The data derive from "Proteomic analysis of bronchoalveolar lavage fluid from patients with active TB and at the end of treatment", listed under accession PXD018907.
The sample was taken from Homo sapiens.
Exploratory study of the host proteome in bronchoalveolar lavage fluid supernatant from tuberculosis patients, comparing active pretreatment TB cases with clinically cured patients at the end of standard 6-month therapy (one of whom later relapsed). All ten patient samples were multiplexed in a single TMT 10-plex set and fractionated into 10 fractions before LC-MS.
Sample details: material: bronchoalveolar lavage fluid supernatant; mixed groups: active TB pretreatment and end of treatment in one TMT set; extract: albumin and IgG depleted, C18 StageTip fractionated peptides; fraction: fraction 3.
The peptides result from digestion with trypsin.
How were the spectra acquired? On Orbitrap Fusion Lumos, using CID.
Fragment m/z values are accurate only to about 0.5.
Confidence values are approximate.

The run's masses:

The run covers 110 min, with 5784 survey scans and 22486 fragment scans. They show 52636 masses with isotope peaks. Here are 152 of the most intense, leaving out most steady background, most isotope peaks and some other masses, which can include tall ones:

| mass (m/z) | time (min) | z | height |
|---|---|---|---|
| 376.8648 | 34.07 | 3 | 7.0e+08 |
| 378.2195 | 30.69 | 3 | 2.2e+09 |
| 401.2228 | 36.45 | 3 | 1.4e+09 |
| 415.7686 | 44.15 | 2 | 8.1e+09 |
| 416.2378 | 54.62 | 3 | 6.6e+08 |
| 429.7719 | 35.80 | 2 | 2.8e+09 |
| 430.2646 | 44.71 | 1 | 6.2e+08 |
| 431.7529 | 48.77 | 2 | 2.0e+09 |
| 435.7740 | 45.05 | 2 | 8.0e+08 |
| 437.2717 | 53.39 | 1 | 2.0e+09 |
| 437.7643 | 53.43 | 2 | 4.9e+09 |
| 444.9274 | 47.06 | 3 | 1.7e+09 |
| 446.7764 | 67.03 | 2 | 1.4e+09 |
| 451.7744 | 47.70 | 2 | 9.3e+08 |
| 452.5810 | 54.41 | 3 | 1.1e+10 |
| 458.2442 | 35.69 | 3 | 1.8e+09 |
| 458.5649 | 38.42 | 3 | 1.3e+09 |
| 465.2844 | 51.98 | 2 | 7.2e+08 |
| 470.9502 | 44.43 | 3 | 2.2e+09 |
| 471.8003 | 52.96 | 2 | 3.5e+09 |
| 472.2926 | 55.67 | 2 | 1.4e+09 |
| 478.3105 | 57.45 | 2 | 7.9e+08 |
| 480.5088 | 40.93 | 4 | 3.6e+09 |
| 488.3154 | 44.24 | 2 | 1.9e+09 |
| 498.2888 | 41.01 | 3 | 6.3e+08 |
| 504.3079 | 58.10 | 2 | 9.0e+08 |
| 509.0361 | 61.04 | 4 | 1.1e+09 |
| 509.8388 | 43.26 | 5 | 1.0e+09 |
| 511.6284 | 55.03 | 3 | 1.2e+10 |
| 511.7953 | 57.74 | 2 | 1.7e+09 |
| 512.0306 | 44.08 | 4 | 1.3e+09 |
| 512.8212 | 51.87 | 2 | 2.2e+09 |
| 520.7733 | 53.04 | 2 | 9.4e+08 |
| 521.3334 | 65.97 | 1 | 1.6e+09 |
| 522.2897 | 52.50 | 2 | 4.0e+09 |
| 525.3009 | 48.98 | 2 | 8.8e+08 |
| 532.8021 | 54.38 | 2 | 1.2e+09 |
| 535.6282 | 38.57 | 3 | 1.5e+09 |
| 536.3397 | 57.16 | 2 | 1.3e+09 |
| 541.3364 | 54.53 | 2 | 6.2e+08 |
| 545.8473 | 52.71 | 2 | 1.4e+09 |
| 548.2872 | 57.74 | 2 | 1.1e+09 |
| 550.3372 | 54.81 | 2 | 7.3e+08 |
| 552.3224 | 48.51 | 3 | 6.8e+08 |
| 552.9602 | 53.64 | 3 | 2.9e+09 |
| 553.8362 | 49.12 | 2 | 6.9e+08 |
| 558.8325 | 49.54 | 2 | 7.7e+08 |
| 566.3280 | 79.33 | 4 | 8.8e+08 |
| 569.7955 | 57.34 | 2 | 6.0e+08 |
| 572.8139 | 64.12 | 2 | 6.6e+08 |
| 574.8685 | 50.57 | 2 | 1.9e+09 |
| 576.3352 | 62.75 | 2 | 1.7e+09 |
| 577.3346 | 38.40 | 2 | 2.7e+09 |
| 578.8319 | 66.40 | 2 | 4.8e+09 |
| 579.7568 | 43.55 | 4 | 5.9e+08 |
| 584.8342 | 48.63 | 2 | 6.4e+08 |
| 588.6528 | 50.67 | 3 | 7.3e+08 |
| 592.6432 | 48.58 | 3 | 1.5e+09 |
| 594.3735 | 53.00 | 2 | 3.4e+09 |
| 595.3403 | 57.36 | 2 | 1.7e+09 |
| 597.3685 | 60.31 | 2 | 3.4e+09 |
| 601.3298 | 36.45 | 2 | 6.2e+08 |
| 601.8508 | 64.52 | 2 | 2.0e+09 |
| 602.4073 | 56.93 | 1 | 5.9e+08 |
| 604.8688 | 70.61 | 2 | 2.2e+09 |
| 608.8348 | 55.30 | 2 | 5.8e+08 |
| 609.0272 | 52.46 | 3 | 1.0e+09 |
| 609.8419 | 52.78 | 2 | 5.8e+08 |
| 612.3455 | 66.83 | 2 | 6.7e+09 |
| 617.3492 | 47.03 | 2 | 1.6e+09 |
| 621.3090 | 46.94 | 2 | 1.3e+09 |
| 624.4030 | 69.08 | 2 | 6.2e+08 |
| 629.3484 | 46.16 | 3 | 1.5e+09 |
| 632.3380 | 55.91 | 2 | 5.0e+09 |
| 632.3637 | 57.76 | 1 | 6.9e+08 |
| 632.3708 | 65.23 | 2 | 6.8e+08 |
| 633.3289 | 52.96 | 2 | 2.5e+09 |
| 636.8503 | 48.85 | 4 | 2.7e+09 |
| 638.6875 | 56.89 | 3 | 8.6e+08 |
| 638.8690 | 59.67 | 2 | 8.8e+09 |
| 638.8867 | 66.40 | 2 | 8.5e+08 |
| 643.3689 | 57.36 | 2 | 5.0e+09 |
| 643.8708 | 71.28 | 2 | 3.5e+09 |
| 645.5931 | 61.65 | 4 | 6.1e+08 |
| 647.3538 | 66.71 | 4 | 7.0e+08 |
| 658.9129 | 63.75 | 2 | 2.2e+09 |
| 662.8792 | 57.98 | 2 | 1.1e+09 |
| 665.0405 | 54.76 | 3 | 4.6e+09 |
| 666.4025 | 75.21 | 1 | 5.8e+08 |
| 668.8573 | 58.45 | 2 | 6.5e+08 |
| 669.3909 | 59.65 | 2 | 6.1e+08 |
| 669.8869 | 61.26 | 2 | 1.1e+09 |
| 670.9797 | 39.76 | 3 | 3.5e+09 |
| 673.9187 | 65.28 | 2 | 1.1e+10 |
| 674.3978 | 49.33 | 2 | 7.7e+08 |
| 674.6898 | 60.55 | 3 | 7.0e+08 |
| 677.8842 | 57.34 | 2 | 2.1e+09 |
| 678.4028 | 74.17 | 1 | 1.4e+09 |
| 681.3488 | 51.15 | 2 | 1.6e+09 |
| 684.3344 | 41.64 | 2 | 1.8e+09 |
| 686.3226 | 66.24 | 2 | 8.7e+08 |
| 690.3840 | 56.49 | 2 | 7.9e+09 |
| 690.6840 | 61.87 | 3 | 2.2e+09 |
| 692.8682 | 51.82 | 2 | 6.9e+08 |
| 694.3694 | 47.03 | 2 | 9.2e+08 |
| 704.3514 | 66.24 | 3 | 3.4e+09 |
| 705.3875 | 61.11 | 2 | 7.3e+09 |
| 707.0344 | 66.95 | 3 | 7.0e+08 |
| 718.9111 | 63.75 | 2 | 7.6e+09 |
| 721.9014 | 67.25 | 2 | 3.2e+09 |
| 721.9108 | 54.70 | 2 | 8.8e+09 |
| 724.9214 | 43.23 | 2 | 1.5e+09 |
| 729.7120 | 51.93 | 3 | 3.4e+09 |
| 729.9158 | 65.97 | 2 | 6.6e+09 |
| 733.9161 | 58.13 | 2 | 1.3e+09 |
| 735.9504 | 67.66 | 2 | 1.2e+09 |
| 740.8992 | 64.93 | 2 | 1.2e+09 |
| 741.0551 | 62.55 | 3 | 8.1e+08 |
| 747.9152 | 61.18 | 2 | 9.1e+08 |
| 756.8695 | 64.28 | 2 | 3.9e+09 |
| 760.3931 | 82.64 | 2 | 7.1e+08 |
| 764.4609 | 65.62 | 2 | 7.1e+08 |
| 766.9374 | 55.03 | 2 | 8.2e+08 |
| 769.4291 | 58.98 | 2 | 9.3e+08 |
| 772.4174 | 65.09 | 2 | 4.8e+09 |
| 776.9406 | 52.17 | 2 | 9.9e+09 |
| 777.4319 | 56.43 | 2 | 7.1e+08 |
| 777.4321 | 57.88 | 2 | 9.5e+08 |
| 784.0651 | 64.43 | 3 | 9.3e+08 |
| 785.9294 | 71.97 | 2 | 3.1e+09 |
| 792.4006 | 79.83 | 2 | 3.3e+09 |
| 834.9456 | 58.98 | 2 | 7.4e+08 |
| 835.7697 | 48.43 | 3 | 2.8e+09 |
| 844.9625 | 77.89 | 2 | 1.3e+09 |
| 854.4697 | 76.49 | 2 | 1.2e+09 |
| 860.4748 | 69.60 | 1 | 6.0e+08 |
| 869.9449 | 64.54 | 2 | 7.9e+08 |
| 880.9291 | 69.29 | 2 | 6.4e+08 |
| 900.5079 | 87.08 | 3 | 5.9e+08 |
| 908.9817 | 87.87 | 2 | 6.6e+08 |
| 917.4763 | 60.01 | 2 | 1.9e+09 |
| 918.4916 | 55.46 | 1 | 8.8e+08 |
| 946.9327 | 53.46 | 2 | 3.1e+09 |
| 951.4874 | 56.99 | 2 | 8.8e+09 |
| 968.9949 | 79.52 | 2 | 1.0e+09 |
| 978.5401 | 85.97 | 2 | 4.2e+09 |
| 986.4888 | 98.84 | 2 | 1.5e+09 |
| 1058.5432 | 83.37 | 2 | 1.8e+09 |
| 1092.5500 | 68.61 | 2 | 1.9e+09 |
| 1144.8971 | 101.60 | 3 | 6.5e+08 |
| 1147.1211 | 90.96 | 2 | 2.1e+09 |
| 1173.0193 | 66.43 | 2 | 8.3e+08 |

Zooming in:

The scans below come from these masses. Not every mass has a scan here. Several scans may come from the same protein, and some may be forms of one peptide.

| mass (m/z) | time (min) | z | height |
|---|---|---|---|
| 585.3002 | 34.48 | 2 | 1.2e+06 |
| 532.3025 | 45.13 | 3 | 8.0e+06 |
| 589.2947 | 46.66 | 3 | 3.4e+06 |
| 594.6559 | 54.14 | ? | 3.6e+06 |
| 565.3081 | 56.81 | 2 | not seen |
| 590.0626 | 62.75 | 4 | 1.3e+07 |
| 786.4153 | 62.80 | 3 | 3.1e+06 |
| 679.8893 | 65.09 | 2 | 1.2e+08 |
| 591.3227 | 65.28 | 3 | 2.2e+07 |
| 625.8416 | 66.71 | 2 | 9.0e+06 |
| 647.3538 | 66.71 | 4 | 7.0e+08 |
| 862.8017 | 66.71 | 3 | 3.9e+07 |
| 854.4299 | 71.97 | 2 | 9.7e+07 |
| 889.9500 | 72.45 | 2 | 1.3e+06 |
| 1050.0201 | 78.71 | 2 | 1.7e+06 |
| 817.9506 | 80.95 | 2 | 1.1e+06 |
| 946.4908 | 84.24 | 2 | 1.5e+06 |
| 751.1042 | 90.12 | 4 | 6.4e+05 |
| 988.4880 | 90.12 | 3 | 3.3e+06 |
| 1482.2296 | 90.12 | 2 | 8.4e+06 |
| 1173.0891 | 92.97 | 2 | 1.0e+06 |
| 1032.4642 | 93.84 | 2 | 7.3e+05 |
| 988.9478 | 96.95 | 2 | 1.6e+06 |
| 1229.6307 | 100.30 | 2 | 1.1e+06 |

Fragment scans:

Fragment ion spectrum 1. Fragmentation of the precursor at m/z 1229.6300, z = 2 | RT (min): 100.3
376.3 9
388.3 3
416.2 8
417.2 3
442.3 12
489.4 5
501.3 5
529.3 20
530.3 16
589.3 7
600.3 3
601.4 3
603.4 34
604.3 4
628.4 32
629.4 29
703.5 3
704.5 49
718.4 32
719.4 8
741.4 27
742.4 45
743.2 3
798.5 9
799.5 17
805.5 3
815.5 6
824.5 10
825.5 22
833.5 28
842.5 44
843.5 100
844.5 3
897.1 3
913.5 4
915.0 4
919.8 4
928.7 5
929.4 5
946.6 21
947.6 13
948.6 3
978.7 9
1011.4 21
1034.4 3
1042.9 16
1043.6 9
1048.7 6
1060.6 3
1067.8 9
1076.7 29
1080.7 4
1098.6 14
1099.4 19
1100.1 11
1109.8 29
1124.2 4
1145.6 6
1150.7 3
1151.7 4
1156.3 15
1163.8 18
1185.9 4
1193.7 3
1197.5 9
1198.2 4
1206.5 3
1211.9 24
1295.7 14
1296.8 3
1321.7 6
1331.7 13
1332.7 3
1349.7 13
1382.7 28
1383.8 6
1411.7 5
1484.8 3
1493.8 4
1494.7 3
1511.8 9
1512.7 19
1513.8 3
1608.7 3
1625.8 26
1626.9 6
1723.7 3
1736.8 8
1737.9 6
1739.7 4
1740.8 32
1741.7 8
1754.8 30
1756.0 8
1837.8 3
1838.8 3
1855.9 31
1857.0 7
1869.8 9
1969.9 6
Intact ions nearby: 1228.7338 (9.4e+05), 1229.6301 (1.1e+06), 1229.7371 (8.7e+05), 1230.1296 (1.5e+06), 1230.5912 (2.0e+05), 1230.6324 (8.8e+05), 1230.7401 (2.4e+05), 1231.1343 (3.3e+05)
Peak identities:
mz,ion
376.3,y1
489.4,y2
603.4,y3
718.4,y4
946.6,y6
1295.7,y8
1382.7,y9
1511.8,y10
1754.8,y12
1869.8,y13
442.3,b2
589.3,b3
704.5,b4
1076.7,b7
1349.7,b9
1512.7,b10
1740.8,b12
1855.9,b13
1969.9,b14
1493.8,y10-H2O
1736.8,y12-H2O
929.4,b6-H2O
1145.6,b8-H2O
1331.7,b9-H2O
1723.7,b12-NH3
1837.8,b13-H2O
805.5,a5
1321.7,a9
1484.8,a10
833.5,y5 or b5
1625.8,y11 or b11
604.3,y3 isotope
719.4,y4 isotope
1296.8,y8 isotope
1383.8,y9 isotope
1513.8,b10 isotope
1737.9,y12-H2O isotope
1741.7,b12 isotope
1756.0,y12 isotope
1857.0,b13 isotope
ID: (+229.16)-LVFDENESWYLDDNIK(+229.16) 99%
Protein: Ceruloplasmin (CP, P00450)

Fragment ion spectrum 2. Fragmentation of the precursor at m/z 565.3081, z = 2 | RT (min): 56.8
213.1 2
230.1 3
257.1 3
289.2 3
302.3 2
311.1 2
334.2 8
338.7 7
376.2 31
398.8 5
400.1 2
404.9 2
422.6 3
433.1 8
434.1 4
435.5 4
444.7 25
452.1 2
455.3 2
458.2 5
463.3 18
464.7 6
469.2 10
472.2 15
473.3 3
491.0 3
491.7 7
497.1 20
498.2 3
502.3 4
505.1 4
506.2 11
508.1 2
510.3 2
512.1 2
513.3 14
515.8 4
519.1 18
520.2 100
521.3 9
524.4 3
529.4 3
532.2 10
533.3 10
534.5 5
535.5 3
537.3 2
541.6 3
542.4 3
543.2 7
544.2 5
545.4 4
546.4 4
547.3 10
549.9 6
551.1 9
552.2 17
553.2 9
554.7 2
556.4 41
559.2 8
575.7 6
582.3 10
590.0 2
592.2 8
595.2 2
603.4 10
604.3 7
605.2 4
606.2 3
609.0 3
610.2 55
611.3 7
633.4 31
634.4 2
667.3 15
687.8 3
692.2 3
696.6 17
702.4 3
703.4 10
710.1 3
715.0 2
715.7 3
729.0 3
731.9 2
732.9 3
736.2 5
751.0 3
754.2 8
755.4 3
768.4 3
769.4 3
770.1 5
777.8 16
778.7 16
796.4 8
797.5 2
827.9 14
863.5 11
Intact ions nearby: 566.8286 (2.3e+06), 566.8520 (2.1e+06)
Peak identities:
mz,ion
376.2,y1
463.3,y2
520.2,y3
633.4,y4
796.4,y5
472.2,y6 2+
334.2,b3
497.1,b4
610.2,b5
667.3,b6
754.2,b7
502.3,y3-H2O
592.2,b5-H2O
469.2,a4
556.4,precursor-H2O 2+
498.2,b4 isotope
521.3,y3 isotope
611.3,b5 isotope
634.4,y4 isotope
755.4,b7 isotope
797.5,y5 isotope
ID: GEFYIGSK(+229.16) 99%
Protein: Ceruloplasmin (CP, P00450)

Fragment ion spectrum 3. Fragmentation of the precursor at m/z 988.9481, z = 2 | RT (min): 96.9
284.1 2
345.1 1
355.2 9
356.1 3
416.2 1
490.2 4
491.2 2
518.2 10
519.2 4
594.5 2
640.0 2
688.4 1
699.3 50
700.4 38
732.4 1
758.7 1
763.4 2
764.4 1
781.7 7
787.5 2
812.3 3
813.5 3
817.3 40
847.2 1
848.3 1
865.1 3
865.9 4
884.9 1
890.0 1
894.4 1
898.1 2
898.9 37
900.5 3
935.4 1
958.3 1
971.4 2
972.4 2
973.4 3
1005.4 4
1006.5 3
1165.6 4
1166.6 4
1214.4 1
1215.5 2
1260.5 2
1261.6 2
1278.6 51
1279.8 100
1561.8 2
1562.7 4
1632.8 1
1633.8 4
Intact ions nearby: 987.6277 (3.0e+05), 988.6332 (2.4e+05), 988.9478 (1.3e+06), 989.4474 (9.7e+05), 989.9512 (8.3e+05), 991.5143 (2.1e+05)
Peak identities:
mz,ion
416.2,y3
699.3,y5
812.3,y6
972.4,y7
732.4,b6
1005.4,b9
1165.6,b10
1278.6,b11
1632.8,b14
1260.5,b11-H2O
1261.6,b11-NH3
1006.5,b9 isotope
ID: (+229.16)-SGAGTEDSAC(+57.02)IPWAYY 90%
Protein: Ceruloplasmin (CP, P00450)

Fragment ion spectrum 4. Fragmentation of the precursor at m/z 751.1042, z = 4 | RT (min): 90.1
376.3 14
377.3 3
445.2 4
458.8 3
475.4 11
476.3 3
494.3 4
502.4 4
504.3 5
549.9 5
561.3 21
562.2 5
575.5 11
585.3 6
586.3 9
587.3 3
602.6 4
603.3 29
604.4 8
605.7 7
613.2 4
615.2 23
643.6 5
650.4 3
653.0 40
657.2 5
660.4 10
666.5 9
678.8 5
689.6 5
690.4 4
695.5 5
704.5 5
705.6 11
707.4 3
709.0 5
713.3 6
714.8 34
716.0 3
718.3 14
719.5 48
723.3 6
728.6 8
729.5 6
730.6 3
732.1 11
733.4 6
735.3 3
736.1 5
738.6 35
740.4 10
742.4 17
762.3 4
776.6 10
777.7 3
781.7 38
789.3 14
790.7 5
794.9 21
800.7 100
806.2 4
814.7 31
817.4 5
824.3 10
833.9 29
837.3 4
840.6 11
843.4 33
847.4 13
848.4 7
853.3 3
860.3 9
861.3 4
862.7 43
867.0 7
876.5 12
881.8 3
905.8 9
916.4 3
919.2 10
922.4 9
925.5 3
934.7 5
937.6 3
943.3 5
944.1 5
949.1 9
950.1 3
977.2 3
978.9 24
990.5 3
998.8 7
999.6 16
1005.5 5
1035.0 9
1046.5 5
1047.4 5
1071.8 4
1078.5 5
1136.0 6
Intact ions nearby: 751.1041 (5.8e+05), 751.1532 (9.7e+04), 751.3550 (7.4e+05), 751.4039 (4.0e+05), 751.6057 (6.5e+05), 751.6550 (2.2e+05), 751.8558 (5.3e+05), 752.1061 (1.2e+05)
Peak identities: -
ID: no reliable match

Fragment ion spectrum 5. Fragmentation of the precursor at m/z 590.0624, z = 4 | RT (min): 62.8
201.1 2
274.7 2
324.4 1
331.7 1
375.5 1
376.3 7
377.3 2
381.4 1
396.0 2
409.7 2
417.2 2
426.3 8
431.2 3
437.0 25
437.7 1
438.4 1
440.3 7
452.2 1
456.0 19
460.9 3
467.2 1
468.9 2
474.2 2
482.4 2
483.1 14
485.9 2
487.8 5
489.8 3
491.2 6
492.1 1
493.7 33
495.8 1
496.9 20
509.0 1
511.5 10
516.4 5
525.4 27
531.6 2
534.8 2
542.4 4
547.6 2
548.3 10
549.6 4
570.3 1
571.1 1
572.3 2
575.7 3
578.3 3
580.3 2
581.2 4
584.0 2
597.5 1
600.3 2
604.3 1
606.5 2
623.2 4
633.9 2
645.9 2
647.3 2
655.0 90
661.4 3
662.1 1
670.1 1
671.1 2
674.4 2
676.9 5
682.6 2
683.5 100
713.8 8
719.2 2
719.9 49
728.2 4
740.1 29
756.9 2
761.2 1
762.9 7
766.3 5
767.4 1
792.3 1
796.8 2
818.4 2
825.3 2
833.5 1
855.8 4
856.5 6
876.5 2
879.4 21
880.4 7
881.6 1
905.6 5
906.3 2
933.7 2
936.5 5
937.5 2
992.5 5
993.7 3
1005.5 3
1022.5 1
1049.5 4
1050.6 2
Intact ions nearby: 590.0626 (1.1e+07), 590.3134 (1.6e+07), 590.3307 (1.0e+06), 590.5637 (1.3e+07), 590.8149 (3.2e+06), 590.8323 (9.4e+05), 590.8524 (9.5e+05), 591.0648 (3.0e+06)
Peak identities:
mz,ion
376.3,y1
491.2,y2
548.3,y3
417.2,y6 2+
655.0,y10 2+
437.0,y10 3+
683.5,y11 2+
456.0,y11 3+
740.1,y12 2+
493.7,y12 3+
719.9,y18 3+
201.1,b2
766.3,b7
879.4,b8
992.5,b9
496.9,b9 2+
1049.5,b10
525.4,b10 2+
905.6,b17 2+
713.8,y18-H2O 3+
578.3,b5-H2O
377.3,y1 isotope
492.1,y2 isotope
767.4,b7 isotope
880.4,b8 isotope
993.7,b9 isotope
1050.6,b10 isotope
ID: AEEEHLGILGPQLHADVGDK(+229.16) 99%
Protein: Ceruloplasmin (CP, P00450)

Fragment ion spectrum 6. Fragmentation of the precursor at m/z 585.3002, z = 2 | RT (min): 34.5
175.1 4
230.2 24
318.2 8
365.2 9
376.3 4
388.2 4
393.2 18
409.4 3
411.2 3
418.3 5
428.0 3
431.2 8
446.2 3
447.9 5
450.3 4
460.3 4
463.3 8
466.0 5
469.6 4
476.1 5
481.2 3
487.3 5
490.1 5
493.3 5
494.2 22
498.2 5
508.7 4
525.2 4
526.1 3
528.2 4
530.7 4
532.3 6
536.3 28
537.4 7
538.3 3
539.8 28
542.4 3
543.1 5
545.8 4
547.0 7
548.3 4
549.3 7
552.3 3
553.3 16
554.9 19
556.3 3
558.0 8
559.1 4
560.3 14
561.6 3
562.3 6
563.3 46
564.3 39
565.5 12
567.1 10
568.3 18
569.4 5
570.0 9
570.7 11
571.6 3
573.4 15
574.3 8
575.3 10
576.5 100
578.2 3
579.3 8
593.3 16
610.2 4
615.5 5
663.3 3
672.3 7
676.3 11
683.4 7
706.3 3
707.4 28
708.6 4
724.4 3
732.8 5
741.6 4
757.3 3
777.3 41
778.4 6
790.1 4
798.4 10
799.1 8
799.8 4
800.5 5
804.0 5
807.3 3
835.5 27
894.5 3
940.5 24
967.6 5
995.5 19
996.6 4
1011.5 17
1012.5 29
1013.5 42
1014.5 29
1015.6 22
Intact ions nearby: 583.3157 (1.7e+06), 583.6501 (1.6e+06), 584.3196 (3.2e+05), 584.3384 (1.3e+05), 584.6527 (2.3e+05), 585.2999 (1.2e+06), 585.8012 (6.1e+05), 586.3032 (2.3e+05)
Peak identities:
mz,ion
175.1,y1
463.3,y3
676.3,y5
777.3,y6
393.2,b1
494.2,b2
593.3,b3
707.4,b4
835.5,b5
995.5,b6
318.2,y2-NH3
446.2,y3-NH3
575.3,b3-H2O
365.2,a1
576.5,precursor-H2O 2+
778.4,y6 isotope
996.6,b6 isotope
ID: (+229.16)-YTVNQC(+57.02)R 99%
Protein: Ceruloplasmin (CP, P00450)

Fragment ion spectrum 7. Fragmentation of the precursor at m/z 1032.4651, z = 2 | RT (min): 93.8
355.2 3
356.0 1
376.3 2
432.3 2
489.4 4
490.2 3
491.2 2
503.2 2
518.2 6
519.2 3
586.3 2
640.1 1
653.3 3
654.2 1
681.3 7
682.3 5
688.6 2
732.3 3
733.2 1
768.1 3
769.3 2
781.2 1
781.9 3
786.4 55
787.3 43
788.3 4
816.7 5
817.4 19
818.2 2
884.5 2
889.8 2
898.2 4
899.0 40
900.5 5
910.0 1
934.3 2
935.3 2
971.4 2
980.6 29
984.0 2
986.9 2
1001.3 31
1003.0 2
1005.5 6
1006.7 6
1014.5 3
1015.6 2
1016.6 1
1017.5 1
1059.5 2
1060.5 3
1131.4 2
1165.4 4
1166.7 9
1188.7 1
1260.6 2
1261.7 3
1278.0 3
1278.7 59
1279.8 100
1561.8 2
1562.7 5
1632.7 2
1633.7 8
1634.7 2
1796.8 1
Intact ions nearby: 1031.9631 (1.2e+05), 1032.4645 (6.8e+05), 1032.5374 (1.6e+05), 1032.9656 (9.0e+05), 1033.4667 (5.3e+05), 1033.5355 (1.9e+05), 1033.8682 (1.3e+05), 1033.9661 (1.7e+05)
Against scan 3, the neutral mass is about 87.03 Da heavier. The peaks in common include scan 3's b6, b9, b10, b11 and b14. Shifted by that mass: scan 3's y3 to 503.2 (y4 here), y5 to 786.4 (y6 here).
Peak identities:
mz,ion
432.3,y3
503.2,y4
786.4,y6
1562.7,y13
732.3,b6
934.3,b8
1005.5,b9
1165.4,b10
1278.7,b11
1561.8,b13
1632.7,b14
586.3,b5-NH3
1260.6,b11-H2O
733.2,b6 isotope
ID: (+229.16)-SGAGTEDSAC(+57.02)IPWAYYS 99%
Protein: Ceruloplasmin (CP, P00450)

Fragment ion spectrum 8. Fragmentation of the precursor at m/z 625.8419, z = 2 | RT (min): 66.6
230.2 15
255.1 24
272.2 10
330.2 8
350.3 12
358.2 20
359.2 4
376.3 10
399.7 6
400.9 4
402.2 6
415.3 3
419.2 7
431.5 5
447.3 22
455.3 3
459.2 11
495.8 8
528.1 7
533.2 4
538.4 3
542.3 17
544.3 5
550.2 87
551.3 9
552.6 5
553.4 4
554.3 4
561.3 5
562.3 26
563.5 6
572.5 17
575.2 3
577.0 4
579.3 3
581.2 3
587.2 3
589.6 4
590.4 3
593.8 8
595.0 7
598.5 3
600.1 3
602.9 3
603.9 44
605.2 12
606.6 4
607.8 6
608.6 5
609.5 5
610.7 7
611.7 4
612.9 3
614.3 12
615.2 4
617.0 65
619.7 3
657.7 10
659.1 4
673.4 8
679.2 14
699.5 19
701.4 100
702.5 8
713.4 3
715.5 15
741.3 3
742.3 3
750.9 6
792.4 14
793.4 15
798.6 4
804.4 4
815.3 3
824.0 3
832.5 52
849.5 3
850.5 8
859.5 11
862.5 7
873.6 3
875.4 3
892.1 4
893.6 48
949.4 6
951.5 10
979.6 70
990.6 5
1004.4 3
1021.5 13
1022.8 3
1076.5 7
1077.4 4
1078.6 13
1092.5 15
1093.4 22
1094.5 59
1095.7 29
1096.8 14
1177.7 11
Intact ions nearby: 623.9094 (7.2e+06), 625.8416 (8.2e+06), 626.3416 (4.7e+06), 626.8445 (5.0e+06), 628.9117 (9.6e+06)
Peak identities:
mz,ion
272.2,y2
419.2,y3
550.2,y4
679.2,y5
792.4,y6
893.6,y7
447.3,y7 2+
358.2,b1
459.2,b2
572.5,b3
701.4,b4
832.5,b5
979.6,b6
1076.5,b7
255.1,y2-NH3
402.2,y3-NH3
875.4,y7-H2O
330.2,a1
544.3,a3
951.5,a6
617.0,precursor-H2O 2+
359.2,b1 isotope
551.3,y4 isotope
702.5,b4 isotope
1077.4,b7 isotope
ID: (+229.16)-QTLEMFPR 99%
Protein: Ceruloplasmin (CP, P00450)

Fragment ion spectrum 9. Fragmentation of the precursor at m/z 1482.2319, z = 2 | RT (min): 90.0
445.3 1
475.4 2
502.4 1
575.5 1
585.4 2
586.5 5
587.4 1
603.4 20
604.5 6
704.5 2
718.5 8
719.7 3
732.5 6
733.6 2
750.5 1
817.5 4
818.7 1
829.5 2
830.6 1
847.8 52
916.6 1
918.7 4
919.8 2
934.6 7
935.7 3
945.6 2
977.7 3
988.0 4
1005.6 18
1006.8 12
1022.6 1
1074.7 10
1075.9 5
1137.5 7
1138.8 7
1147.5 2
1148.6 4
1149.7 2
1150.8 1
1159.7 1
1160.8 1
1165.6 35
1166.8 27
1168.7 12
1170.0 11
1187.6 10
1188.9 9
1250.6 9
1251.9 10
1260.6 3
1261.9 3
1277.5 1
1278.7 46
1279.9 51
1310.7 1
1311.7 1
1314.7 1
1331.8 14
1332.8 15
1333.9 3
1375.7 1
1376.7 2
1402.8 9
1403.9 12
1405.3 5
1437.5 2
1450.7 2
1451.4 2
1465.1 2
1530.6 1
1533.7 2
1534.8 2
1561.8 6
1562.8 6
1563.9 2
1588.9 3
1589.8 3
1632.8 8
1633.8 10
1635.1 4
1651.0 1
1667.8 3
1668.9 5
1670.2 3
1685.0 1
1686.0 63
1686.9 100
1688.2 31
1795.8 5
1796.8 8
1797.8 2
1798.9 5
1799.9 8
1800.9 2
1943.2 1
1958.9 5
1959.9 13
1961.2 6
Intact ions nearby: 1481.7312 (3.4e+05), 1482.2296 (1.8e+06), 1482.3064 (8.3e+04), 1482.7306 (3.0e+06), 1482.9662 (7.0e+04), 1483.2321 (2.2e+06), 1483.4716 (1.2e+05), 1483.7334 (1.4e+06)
Against scan 7, the neutral mass is about 899.53 Da heavier. Recurring here: that scan's b6, b8, b10, b11, b13 and b14. Moved by the same mass: scan 7's y3 to 1331.8 (y9 here), y4 to 1402.8 (y10 here), y6 to 1686.0 (y12 here).
Peak identities:
mz,ion
475.4,y2
718.5,y4
817.5,y5
918.7,y6
1168.7,y8
1331.8,y9
1402.8,y10
1588.9,y11
1686.0,y12
1798.9,y13
445.3,b3
732.5,b6
934.6,b8
1165.6,b10
1278.7,b11
1375.7,b12
1561.8,b13
1632.8,b14
1795.8,b15
1958.9,b16
586.5,y3-NH3
1668.9,y12-NH3
585.4,b5-H2O
829.5,b7-H2O
1147.5,b10-H2O
1260.6,b11-H2O
1137.5,a10
1250.6,a11
1533.7,a13
603.4,b5 or y3
1005.6,y7 or b9
587.4,y3-NH3 isotope
719.7,y4 isotope
733.6,b6 isotope
818.7,y5 isotope
830.6,b7-H2O isotope
919.8,y6 isotope
935.7,b8 isotope
1166.8,b10 isotope
1332.8,y9 isotope
1562.8,b13 isotope
1633.8,b14 isotope
ID: (+229.16)-SGAGTEDSAC(+57.02)IPWAYYSTVDQVK(+229.16) 99%
Protein: Ceruloplasmin (CP, P00450)

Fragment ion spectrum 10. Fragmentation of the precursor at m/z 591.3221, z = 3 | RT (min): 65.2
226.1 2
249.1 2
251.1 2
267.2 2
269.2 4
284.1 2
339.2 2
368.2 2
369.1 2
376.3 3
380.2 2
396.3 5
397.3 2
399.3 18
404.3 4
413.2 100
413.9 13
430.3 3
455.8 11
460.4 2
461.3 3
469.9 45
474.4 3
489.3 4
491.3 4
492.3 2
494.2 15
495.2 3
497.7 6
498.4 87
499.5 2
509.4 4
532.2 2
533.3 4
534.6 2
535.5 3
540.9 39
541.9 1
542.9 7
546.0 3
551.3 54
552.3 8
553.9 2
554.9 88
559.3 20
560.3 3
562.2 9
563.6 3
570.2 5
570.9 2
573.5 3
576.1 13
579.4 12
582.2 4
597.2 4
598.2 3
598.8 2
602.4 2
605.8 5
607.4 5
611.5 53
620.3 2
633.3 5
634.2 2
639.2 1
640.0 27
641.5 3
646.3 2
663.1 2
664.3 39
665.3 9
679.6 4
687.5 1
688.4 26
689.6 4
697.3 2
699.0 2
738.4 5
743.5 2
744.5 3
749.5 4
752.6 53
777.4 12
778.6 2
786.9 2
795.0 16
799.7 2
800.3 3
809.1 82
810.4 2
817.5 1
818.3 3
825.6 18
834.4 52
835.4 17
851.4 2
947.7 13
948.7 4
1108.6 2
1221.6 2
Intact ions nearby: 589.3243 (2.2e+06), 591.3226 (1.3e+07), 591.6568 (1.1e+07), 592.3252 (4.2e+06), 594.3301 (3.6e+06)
Peak identities:
mz,ion
269.2,y2
494.2,y4
551.3,y5
664.3,y6
777.4,y7
834.4,y8
947.7,y9
474.4,y9 2+
542.9,y10 2+
607.4,y11 2+
430.3,b2
559.3,b3
688.4,b4
825.6,b5
413.2,b5 2+
469.9,b6 2+
498.4,b7 2+
1108.6,b8
554.9,b8 2+
1221.6,b9
611.5,b9 2+
640.0,b10 2+
752.6,b12 2+
809.1,b13 2+
251.1,y2-H2O
533.3,y5-H2O
495.2,y4 isotope
552.3,y5 isotope
560.3,b3 isotope
665.3,y6 isotope
778.6,y7 isotope
835.4,y8 isotope
948.7,y9 isotope
ID: (+229.16)-AEEEHLGILGPQLH 99%
Protein: Ceruloplasmin (CP, P00450)

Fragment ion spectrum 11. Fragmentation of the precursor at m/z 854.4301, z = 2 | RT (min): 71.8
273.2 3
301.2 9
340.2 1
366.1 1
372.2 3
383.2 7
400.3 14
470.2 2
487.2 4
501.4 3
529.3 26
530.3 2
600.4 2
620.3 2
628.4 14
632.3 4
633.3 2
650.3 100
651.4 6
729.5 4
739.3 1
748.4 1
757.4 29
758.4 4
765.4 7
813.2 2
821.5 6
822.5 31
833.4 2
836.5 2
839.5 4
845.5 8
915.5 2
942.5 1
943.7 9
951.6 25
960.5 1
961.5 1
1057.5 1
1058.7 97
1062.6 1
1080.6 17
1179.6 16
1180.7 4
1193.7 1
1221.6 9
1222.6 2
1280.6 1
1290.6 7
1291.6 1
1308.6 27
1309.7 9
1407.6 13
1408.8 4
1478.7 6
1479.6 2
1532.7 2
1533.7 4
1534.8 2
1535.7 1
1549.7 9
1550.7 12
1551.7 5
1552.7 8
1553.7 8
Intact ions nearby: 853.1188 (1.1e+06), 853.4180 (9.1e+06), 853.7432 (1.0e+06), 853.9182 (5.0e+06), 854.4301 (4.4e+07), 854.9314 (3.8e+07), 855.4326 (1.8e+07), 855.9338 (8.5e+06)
Peak identities:
mz,ion
487.2,y4
650.3,y5
765.4,y6
951.6,y7
1080.6,y8
1179.6,y9
1308.6,y10
1407.6,y11
301.2,b1
529.3,b3
628.4,b4
757.4,b5
1058.7,b7
1221.6,b8
1533.7,b11
632.3,y5-H2O
273.2,a1
372.2,a2
501.4,a3
600.4,a4
729.5,a5
915.5,a6
400.3,b2 or y3
845.5,precursor-H2O 2+
530.3,b3 isotope
651.4,y5 isotope
758.4,b5 isotope
1180.7,y9 isotope
1222.6,b8 isotope
1309.7,y10 isotope
1408.8,y11 isotope
1534.8,b11 isotope
ID: (+229.16)-AVEVEWDYSPQR 99%
Protein: Ceruloplasmin (CP, P00450)

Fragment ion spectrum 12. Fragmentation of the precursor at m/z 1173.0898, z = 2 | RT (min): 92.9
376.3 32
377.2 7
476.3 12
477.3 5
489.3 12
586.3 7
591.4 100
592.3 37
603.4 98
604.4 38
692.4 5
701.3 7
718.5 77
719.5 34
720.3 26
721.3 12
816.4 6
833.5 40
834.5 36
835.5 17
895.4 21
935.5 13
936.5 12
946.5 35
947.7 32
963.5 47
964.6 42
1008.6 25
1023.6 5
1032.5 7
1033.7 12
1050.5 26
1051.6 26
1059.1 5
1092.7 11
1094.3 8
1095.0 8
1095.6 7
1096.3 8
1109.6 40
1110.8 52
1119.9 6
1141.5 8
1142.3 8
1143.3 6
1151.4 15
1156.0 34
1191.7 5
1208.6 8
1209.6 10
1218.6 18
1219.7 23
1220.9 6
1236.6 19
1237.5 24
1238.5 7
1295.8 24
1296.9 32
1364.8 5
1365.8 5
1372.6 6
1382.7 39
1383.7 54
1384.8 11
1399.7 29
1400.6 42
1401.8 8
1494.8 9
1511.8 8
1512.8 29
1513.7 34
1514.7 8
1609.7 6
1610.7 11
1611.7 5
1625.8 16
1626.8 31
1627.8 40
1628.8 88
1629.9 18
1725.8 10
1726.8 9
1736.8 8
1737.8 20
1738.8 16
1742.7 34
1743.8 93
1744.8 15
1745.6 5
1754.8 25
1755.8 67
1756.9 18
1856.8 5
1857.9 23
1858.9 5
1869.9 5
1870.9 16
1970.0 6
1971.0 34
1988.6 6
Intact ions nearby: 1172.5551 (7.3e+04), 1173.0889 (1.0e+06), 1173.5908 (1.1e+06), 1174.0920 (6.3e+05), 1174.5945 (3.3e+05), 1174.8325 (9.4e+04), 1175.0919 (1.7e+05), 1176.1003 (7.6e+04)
Against scan 1, the neutral mass is about 113.08 Da lighter. Shared peaks include that scan's y3, y4, y6, y8, y9, y10, y12 and y13. Moved by the same mass: that scan's b3 to 476.3 (b2 here), b4 to 591.4 (b3 here), b7 to 963.5 (b6 here), b9 to 1236.6 (b8 here), b10 to 1399.7 (b9 here).
Peak identities:
mz,ion
376.3,y1
489.3,y2
603.4,y3
718.5,y4
833.5,y5
946.5,y6
1109.6,y7
1295.8,y8
1382.7,y9
1511.8,y10
1625.8,y11
1754.8,y12
1869.9,y13
476.3,b2
591.4,b3
963.5,b6
1050.5,b7
1236.6,b8
1399.7,b9
1512.8,b10
1627.8,b11
1742.7,b12
1856.8,b13
1970.0,b14
586.3,y3-NH3
1364.8,y9-H2O
1365.8,y9-NH3
1736.8,y12-H2O
1737.8,y12-NH3
816.4,b5-H2O
1032.5,b7-H2O
1218.6,b8-H2O
1609.7,b11-H2O
1610.7,b11-NH3
1725.8,b12-NH3
692.4,a4
1208.6,a8
935.5,a6 or y13 2+
1494.8,b10-H2O or y10-NH3
377.2,y1 isotope
477.3,b2 isotope
592.3,b3 isotope
604.4,y3 isotope
719.5,y4 isotope
1611.7,b11-NH3 isotope
1726.8,b12-NH3 isotope
1738.8,y12-NH3 isotope
ID: (+229.16)-VFDENESWYLDDNIK(+229.16) 99%
Protein: Ceruloplasmin (CP, P00450)

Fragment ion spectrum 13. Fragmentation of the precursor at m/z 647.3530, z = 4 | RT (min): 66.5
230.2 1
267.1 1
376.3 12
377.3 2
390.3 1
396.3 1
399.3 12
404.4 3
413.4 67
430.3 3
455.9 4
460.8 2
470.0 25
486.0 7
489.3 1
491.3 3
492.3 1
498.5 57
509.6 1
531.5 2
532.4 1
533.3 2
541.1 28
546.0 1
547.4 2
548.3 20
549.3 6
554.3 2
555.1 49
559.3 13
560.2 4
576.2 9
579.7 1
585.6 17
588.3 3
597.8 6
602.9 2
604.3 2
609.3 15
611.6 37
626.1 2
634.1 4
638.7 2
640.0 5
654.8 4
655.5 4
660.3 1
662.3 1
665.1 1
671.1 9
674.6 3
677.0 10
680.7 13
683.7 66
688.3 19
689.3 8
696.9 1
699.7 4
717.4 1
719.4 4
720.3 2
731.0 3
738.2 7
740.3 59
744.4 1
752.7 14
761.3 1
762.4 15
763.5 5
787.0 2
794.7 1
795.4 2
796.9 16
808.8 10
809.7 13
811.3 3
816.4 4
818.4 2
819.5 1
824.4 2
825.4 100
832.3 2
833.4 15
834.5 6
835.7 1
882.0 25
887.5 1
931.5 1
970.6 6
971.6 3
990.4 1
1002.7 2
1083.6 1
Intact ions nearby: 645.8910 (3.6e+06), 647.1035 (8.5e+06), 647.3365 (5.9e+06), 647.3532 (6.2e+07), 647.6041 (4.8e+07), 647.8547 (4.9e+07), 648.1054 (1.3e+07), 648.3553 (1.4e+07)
Relative to scan 5, this peptide measures about 229.16 Da heavier. Shared peaks include scan 5's y1, y2, y3, y10 2+, y11 2+ and y12 2+. Shifted by that mass, divided by the ion's charge: scan 5's b2 to 430.3, b9 2+ to 611.6, b10 2+ to 640.0.
Peak identities:
mz,ion
376.3,y1
491.3,y2
548.3,y3
762.4,y5
833.4,y6
654.8,y10 2+
683.7,y11 2+
740.3,y12 2+
796.9,y13 2+
882.0,y15 2+
677.0,y17 3+
430.3,b2
559.3,b3
688.3,b4
413.4,b5 2+
470.0,b6 2+
498.5,b7 2+
555.1,b8 2+
611.6,b9 2+
640.0,b10 2+
752.7,b12 2+
808.8,b13 2+
585.6,b14 3+
609.3,b15 3+
680.7,b17 3+
825.4,b5 or y14 2+
377.3,y1 isotope
492.3,y2 isotope
549.3,y3 isotope
560.2,b3 isotope
689.3,b4 isotope
763.5,y5 isotope
834.5,y6 isotope
ID: (+229.16)-AEEEHLGILGPQLHADVGDK(+229.16) 99%
Protein: Ceruloplasmin (CP, P00450)

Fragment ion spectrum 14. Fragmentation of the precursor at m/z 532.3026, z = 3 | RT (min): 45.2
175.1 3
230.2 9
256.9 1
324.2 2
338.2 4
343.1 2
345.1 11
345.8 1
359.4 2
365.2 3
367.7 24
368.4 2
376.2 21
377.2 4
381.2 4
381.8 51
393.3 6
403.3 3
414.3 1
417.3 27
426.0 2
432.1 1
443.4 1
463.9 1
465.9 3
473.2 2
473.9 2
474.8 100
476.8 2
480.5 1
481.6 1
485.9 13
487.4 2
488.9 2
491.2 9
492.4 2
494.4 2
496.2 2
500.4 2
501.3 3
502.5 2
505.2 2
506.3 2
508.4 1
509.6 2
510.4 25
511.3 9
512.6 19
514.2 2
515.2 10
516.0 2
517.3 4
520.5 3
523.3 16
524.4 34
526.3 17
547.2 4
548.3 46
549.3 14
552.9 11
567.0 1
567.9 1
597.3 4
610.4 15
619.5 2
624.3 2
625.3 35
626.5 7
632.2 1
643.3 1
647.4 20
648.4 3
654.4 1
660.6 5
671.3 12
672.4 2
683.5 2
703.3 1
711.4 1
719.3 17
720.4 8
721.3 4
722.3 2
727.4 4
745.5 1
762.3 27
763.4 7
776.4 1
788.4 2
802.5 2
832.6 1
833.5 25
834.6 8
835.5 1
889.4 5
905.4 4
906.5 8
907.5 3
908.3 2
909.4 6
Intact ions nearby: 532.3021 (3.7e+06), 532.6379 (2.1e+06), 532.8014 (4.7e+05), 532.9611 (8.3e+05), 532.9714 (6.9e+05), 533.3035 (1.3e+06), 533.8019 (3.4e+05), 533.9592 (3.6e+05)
Relative to scan 5, the neutral mass is about 762.33 Da lighter. The peaks in common include scan 5's y1, y2 and y3. Shifted by that mass, divided by the ion's charge: scan 5's b17 2+ to 524.4 (b8 2+ here).
Peak identities:
mz,ion
376.2,y1
491.2,y2
548.3,y3
647.4,y4
485.9,y7 2+
625.3,b4
474.8,b7 2+
524.4,b8 2+
552.9,b9 2+
610.4,b10 2+
515.2,b8-H2O 2+
381.8,y5 2+ or b5 2+
417.3,y6 2+ or b6 2+
762.3,y5 or b5
833.5,b6 or y6
526.3,precursor-H2O 3+
377.2,y1 isotope
492.4,y2 isotope
549.3,y3 isotope
626.5,b4 isotope
648.4,y4 isotope
ID: (+229.16)-GPQLHADVGDK(+229.16) 99%
Protein: Ceruloplasmin (CP, P00450)

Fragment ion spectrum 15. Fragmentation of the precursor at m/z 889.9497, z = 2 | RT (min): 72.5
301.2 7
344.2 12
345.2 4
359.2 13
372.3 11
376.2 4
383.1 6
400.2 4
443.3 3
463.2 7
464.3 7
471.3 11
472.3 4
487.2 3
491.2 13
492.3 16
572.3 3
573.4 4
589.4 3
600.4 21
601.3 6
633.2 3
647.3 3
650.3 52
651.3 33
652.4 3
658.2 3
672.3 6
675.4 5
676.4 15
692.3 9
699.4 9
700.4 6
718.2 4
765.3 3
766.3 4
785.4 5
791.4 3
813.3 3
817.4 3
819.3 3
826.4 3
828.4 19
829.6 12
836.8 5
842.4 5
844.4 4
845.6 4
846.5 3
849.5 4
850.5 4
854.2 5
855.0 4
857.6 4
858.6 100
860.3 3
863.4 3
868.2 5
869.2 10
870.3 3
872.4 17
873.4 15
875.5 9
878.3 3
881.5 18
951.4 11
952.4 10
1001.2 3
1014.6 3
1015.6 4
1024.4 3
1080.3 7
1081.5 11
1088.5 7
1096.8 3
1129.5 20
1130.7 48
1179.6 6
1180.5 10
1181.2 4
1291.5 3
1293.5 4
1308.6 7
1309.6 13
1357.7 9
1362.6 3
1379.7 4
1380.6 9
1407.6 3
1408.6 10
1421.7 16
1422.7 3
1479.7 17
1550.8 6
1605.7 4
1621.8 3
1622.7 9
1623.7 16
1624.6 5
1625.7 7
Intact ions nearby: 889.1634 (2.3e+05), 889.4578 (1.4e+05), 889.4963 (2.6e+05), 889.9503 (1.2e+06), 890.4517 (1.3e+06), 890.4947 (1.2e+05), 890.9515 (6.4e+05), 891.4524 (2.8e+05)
Relative to scan 11, the neutral mass is about 71.04 Da heavier. Recurring here: scan 11's b1, y4, y5, y7, y9, y10 and y11. Shifted by that mass: that scan's b3 to 600.4 (b4 here), b4 to 699.4 (b5 here), b5 to 828.4 (b6 here), b7 to 1129.5 (b8 here).
Peak identities:
mz,ion
400.2,y3
487.2,y4
650.3,y5
951.4,y7
1179.6,y9
1308.6,y10
1407.6,y11
301.2,b1
372.3,b2
471.3,b3
600.4,b4
699.4,b5
828.4,b6
1014.6,b7
1129.5,b8
1379.7,b10
633.2,y5-NH3
1291.5,y10-NH3
344.2,a2
443.3,a3
472.3,b3 isotope
601.3,b4 isotope
829.6,b6 isotope
ID: (+229.16)-AAVEVEWDYSPQR 99%
Protein: Ceruloplasmin (CP, P00450)

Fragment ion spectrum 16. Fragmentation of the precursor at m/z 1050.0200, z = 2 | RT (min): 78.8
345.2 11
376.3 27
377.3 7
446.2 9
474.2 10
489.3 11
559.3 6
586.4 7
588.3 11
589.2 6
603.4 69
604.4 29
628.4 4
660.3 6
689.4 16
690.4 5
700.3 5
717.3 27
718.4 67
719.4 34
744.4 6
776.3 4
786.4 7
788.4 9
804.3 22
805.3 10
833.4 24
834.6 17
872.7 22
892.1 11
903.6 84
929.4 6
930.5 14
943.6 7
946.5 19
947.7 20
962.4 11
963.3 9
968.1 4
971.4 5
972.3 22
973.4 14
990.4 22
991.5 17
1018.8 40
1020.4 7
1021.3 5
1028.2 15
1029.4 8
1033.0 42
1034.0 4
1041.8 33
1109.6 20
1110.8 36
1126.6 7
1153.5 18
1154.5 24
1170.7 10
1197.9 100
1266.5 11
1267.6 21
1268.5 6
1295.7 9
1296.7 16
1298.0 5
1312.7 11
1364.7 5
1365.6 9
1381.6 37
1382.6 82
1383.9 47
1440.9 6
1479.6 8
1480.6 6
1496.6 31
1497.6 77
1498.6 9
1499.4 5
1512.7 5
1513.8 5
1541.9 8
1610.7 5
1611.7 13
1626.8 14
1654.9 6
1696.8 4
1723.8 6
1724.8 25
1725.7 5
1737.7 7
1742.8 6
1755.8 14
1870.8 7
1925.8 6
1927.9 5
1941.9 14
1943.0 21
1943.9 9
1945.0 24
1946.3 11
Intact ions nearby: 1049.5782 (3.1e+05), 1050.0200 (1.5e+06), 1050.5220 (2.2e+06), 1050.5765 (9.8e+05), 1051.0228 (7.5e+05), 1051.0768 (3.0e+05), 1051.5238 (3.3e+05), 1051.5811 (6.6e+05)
Compared with scan 12, this peptide measures about 246.14 Da lighter. Recurring here: that scan's y2, y3, y4, y5, y6, y7, y8 and y9. Shifted by that mass: that scan's b3 to 345.2 (b1 here), b6 to 717.3 (b4 here), b7 to 804.3 (b5 here), b8 to 990.4 (b6 here), b9 to 1153.5 (b7 here).
Peak identities:
mz,ion
376.3,y1
489.3,y2
603.4,y3
718.4,y4
833.4,y5
946.5,y6
1109.6,y7
1295.7,y8
1382.6,y9
345.2,b1
474.2,b2
588.3,b3
717.3,b4
804.3,b5
990.4,b6
1153.5,b7
1266.5,b8
1381.6,b9
1496.6,b10
1610.7,b11
1723.8,b12
586.4,y3-NH3
1365.6,y9-NH3
1737.7,y12-NH3
700.3,b4-NH3
786.4,b5-H2O
1479.6,b10-NH3
446.2,a2
689.4,a4
776.3,a5
962.4,a6
1041.8,precursor-NH3 2+
377.3,y1 isotope
604.4,y3 isotope
719.4,y4 isotope
805.3,b5 isotope
991.5,b6 isotope
1480.6,b10-NH3 isotope
ID: (+229.16)-DENESWYLDDNIK(+229.16) 99%
Protein: Ceruloplasmin (CP, P00450)

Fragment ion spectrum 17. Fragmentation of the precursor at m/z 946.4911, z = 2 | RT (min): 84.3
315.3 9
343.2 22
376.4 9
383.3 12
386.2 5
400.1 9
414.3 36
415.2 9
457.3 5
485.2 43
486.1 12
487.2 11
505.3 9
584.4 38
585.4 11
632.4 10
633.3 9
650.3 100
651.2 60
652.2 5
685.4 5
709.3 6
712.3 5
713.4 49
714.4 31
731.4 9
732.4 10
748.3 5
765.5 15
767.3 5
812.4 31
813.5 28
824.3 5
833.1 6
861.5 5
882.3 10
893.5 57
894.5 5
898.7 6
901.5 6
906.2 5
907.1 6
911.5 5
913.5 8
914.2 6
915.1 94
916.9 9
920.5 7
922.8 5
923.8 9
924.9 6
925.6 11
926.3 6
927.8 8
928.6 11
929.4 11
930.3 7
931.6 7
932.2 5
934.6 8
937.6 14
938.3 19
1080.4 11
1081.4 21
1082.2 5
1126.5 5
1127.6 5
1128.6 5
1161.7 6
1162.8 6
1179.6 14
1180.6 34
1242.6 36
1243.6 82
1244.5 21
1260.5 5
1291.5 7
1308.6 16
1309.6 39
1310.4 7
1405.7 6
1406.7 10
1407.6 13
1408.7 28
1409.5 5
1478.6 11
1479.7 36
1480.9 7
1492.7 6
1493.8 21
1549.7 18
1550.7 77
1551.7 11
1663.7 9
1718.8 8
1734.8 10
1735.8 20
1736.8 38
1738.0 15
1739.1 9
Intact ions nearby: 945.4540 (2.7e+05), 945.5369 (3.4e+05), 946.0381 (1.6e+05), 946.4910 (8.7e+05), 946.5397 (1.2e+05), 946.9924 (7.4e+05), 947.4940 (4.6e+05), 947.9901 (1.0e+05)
Relative to scan 15, this peptide measures about 113.08 Da heavier. Recurring here: scan 15's y3, y4, y5, y9, y10 and y11. Moved by the same mass: scan 15's b1 to 414.3 (b2 here), b2 to 485.2 (b3 here), b3 to 584.4 (b4 here), b4 to 713.4 (b5 here), b5 to 812.4 (b6 here).
Peak identities:
mz,ion
400.1,y3
487.2,y4
650.3,y5
765.5,y6
1080.4,y8
1179.6,y9
1308.6,y10
1407.6,y11
1478.6,y12
1549.7,y13
343.2,b1
414.3,b2
485.2,b3
584.4,b4
713.4,b5
812.4,b6
1127.6,b8
1242.6,b9
1405.7,b10
1492.7,b11
632.4,y5-H2O
748.3,y6-NH3
1291.5,y10-NH3
315.3,a1
386.2,a2
457.3,a3
685.4,a5
913.5,a7
937.6,precursor-H2O 2+
415.2,b2 isotope
486.1,b3 isotope
585.4,b4 isotope
1128.6,b8 isotope
ID: (+229.16)-IAAVEVEWDYSPQR 99%
Protein: Ceruloplasmin (CP, P00450)

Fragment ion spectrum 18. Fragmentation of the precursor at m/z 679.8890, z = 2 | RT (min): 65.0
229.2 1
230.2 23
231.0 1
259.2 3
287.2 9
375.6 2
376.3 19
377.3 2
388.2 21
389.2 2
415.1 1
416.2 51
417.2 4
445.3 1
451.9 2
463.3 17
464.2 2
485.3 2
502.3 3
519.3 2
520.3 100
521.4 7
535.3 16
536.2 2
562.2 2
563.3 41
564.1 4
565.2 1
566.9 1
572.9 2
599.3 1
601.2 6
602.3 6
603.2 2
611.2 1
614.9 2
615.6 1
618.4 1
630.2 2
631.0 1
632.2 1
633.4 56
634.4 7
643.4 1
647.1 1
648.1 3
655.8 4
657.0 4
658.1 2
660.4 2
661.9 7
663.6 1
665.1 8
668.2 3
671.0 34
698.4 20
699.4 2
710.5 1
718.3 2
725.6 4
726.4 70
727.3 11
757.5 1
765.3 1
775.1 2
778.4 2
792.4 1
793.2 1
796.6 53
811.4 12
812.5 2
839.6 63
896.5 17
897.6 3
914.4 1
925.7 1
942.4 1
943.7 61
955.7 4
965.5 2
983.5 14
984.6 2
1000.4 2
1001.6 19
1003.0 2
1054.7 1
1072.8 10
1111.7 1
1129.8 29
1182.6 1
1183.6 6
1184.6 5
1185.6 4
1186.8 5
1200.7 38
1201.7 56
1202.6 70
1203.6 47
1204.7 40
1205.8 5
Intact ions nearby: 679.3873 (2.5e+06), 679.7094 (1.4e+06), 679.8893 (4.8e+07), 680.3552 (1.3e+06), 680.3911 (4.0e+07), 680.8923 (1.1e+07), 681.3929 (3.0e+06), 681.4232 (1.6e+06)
Against scan 2, the neutral mass is about 229.16 Da heavier. Shared peaks include scan 2's y1, y2, y3, y4 and y5. Moved by the same mass: scan 2's b3 to 563.3, b4 to 726.4, b6 to 896.5, b7 to 983.5.
Peak identities:
mz,ion
376.3,y1
463.3,y2
520.3,y3
633.4,y4
796.6,y5
287.2,b1
416.2,b2
563.3,b3
726.4,b4
896.5,b6
983.5,b7
502.3,y3-H2O
778.4,y5-H2O
965.5,b7-H2O
259.2,a1
388.2,a2
535.3,a3
698.4,a4
811.4,a5
671.0,precursor-H2O 2+
377.3,y1 isotope
417.2,b2 isotope
464.2,y2 isotope
521.4,y3 isotope
564.1,b3 isotope
634.4,y4 isotope
727.3,b4 isotope
897.6,b6 isotope
984.6,b7 isotope
ID: (+229.16)-GEFYIGSK(+229.16) 99%
Protein: Ceruloplasmin (CP, P00450)

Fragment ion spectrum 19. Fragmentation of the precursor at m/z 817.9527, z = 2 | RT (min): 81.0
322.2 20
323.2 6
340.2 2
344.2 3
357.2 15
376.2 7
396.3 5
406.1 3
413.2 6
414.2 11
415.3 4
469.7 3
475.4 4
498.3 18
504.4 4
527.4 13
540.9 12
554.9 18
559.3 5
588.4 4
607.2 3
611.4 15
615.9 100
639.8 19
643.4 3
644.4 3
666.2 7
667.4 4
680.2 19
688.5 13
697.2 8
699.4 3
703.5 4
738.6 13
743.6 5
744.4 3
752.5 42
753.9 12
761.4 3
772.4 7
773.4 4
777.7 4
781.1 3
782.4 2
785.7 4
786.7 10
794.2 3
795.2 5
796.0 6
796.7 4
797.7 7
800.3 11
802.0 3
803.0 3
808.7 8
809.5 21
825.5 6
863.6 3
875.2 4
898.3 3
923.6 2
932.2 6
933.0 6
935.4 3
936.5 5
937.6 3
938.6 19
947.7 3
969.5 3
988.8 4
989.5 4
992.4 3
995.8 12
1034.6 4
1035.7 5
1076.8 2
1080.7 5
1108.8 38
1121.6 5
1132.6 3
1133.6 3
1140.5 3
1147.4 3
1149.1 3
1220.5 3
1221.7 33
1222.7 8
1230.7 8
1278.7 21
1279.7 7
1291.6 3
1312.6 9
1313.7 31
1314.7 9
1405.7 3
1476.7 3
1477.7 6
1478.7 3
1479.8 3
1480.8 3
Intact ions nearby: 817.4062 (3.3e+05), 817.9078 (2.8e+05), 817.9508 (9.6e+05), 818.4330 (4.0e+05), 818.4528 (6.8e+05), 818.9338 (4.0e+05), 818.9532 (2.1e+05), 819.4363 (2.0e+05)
Against scan 10, the neutral mass is about 137.05 Da lighter. Recurring here: scan 10's b4, b5, b7 2+, b8, b8 2+, b9, b9 2+ and b12 2+. Moved by the same mass: that scan's y4 to 357.2 (y3 here), y5 to 414.2 (y4 here), y6 to 527.4 (y5 here).
Peak identities:
mz,ion
357.2,y3
414.2,y4
527.4,y5
947.7,y9
1076.8,y10
559.3,b3
688.5,b4
825.5,b5
938.6,b6
498.3,b7 2+
1108.8,b8
554.9,b8 2+
1221.7,b9
611.4,b9 2+
1278.7,b10
752.5,b12 2+
340.2,y3-NH3
396.3,y4-H2O
415.3,y4 isotope
1222.7,b9 isotope
1279.7,b10 isotope
ID: (+229.16)-AEEEHLGILGPQL 99%
Protein: Ceruloplasmin (CP, P00450)

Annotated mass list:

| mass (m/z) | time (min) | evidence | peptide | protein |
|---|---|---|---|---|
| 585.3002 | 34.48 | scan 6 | (+229.16)-YTVNQC(+57.02)R | CP |
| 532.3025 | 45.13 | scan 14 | (+229.16)-GPQLHADVGDK(+229.16) | CP |
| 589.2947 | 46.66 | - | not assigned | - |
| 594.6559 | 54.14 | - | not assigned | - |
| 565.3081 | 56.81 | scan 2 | GEFYIGSK(+229.16) | CP |
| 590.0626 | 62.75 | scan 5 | AEEEHLGILGPQLHADVGDK(+229.16) | CP |
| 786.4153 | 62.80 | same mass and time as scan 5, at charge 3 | AEEEHLGILGPQLHADVGDK(+229.16) | CP |
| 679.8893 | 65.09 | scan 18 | (+229.16)-GEFYIGSK(+229.16) | CP |
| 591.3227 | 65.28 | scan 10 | (+229.16)-AEEEHLGILGPQLH | CP |
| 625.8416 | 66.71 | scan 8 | (+229.16)-QTLEMFPR | CP |
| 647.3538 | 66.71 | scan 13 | (+229.16)-AEEEHLGILGPQLHADVGDK(+229.16) | CP |
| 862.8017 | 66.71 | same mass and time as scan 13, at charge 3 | (+229.16)-AEEEHLGILGPQLHADVGDK(+229.16) | CP |
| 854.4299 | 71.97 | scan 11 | (+229.16)-AVEVEWDYSPQR | CP |
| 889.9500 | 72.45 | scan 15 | (+229.16)-AAVEVEWDYSPQR | CP |
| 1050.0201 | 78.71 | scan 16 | (+229.16)-DENESWYLDDNIK(+229.16) | CP |
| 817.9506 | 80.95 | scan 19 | (+229.16)-AEEEHLGILGPQL | CP |
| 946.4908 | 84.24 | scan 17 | (+229.16)-IAAVEVEWDYSPQR | CP |
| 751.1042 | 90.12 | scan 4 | not assigned | - |
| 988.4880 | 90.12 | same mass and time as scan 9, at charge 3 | (+229.16)-SGAGTEDSAC(+57.02)IPWAYYSTVDQVK(+229.16) | CP |
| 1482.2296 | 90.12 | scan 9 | (+229.16)-SGAGTEDSAC(+57.02)IPWAYYSTVDQVK(+229.16) | CP |
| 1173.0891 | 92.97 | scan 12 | (+229.16)-VFDENESWYLDDNIK(+229.16) | CP |
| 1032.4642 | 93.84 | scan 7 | (+229.16)-SGAGTEDSAC(+57.02)IPWAYYS | CP |
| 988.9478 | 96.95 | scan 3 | (+229.16)-SGAGTEDSAC(+57.02)IPWAYY | CP |
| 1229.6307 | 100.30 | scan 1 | (+229.16)-LVFDENESWYLDDNIK(+229.16) | CP |

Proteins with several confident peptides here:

- Scans 1, 2, 3, 5, 6, 7, 8, 9, 10, 11, 12, 13, 14, 15, 16, 17, 18 and 19: 16 peptides of Ceruloplasmin (CP, P00450). These scans cover residues 713-719, 736-749, 771-778, 800-819, 865-887, 921-936 and 1024-1031 of its 1065 residues.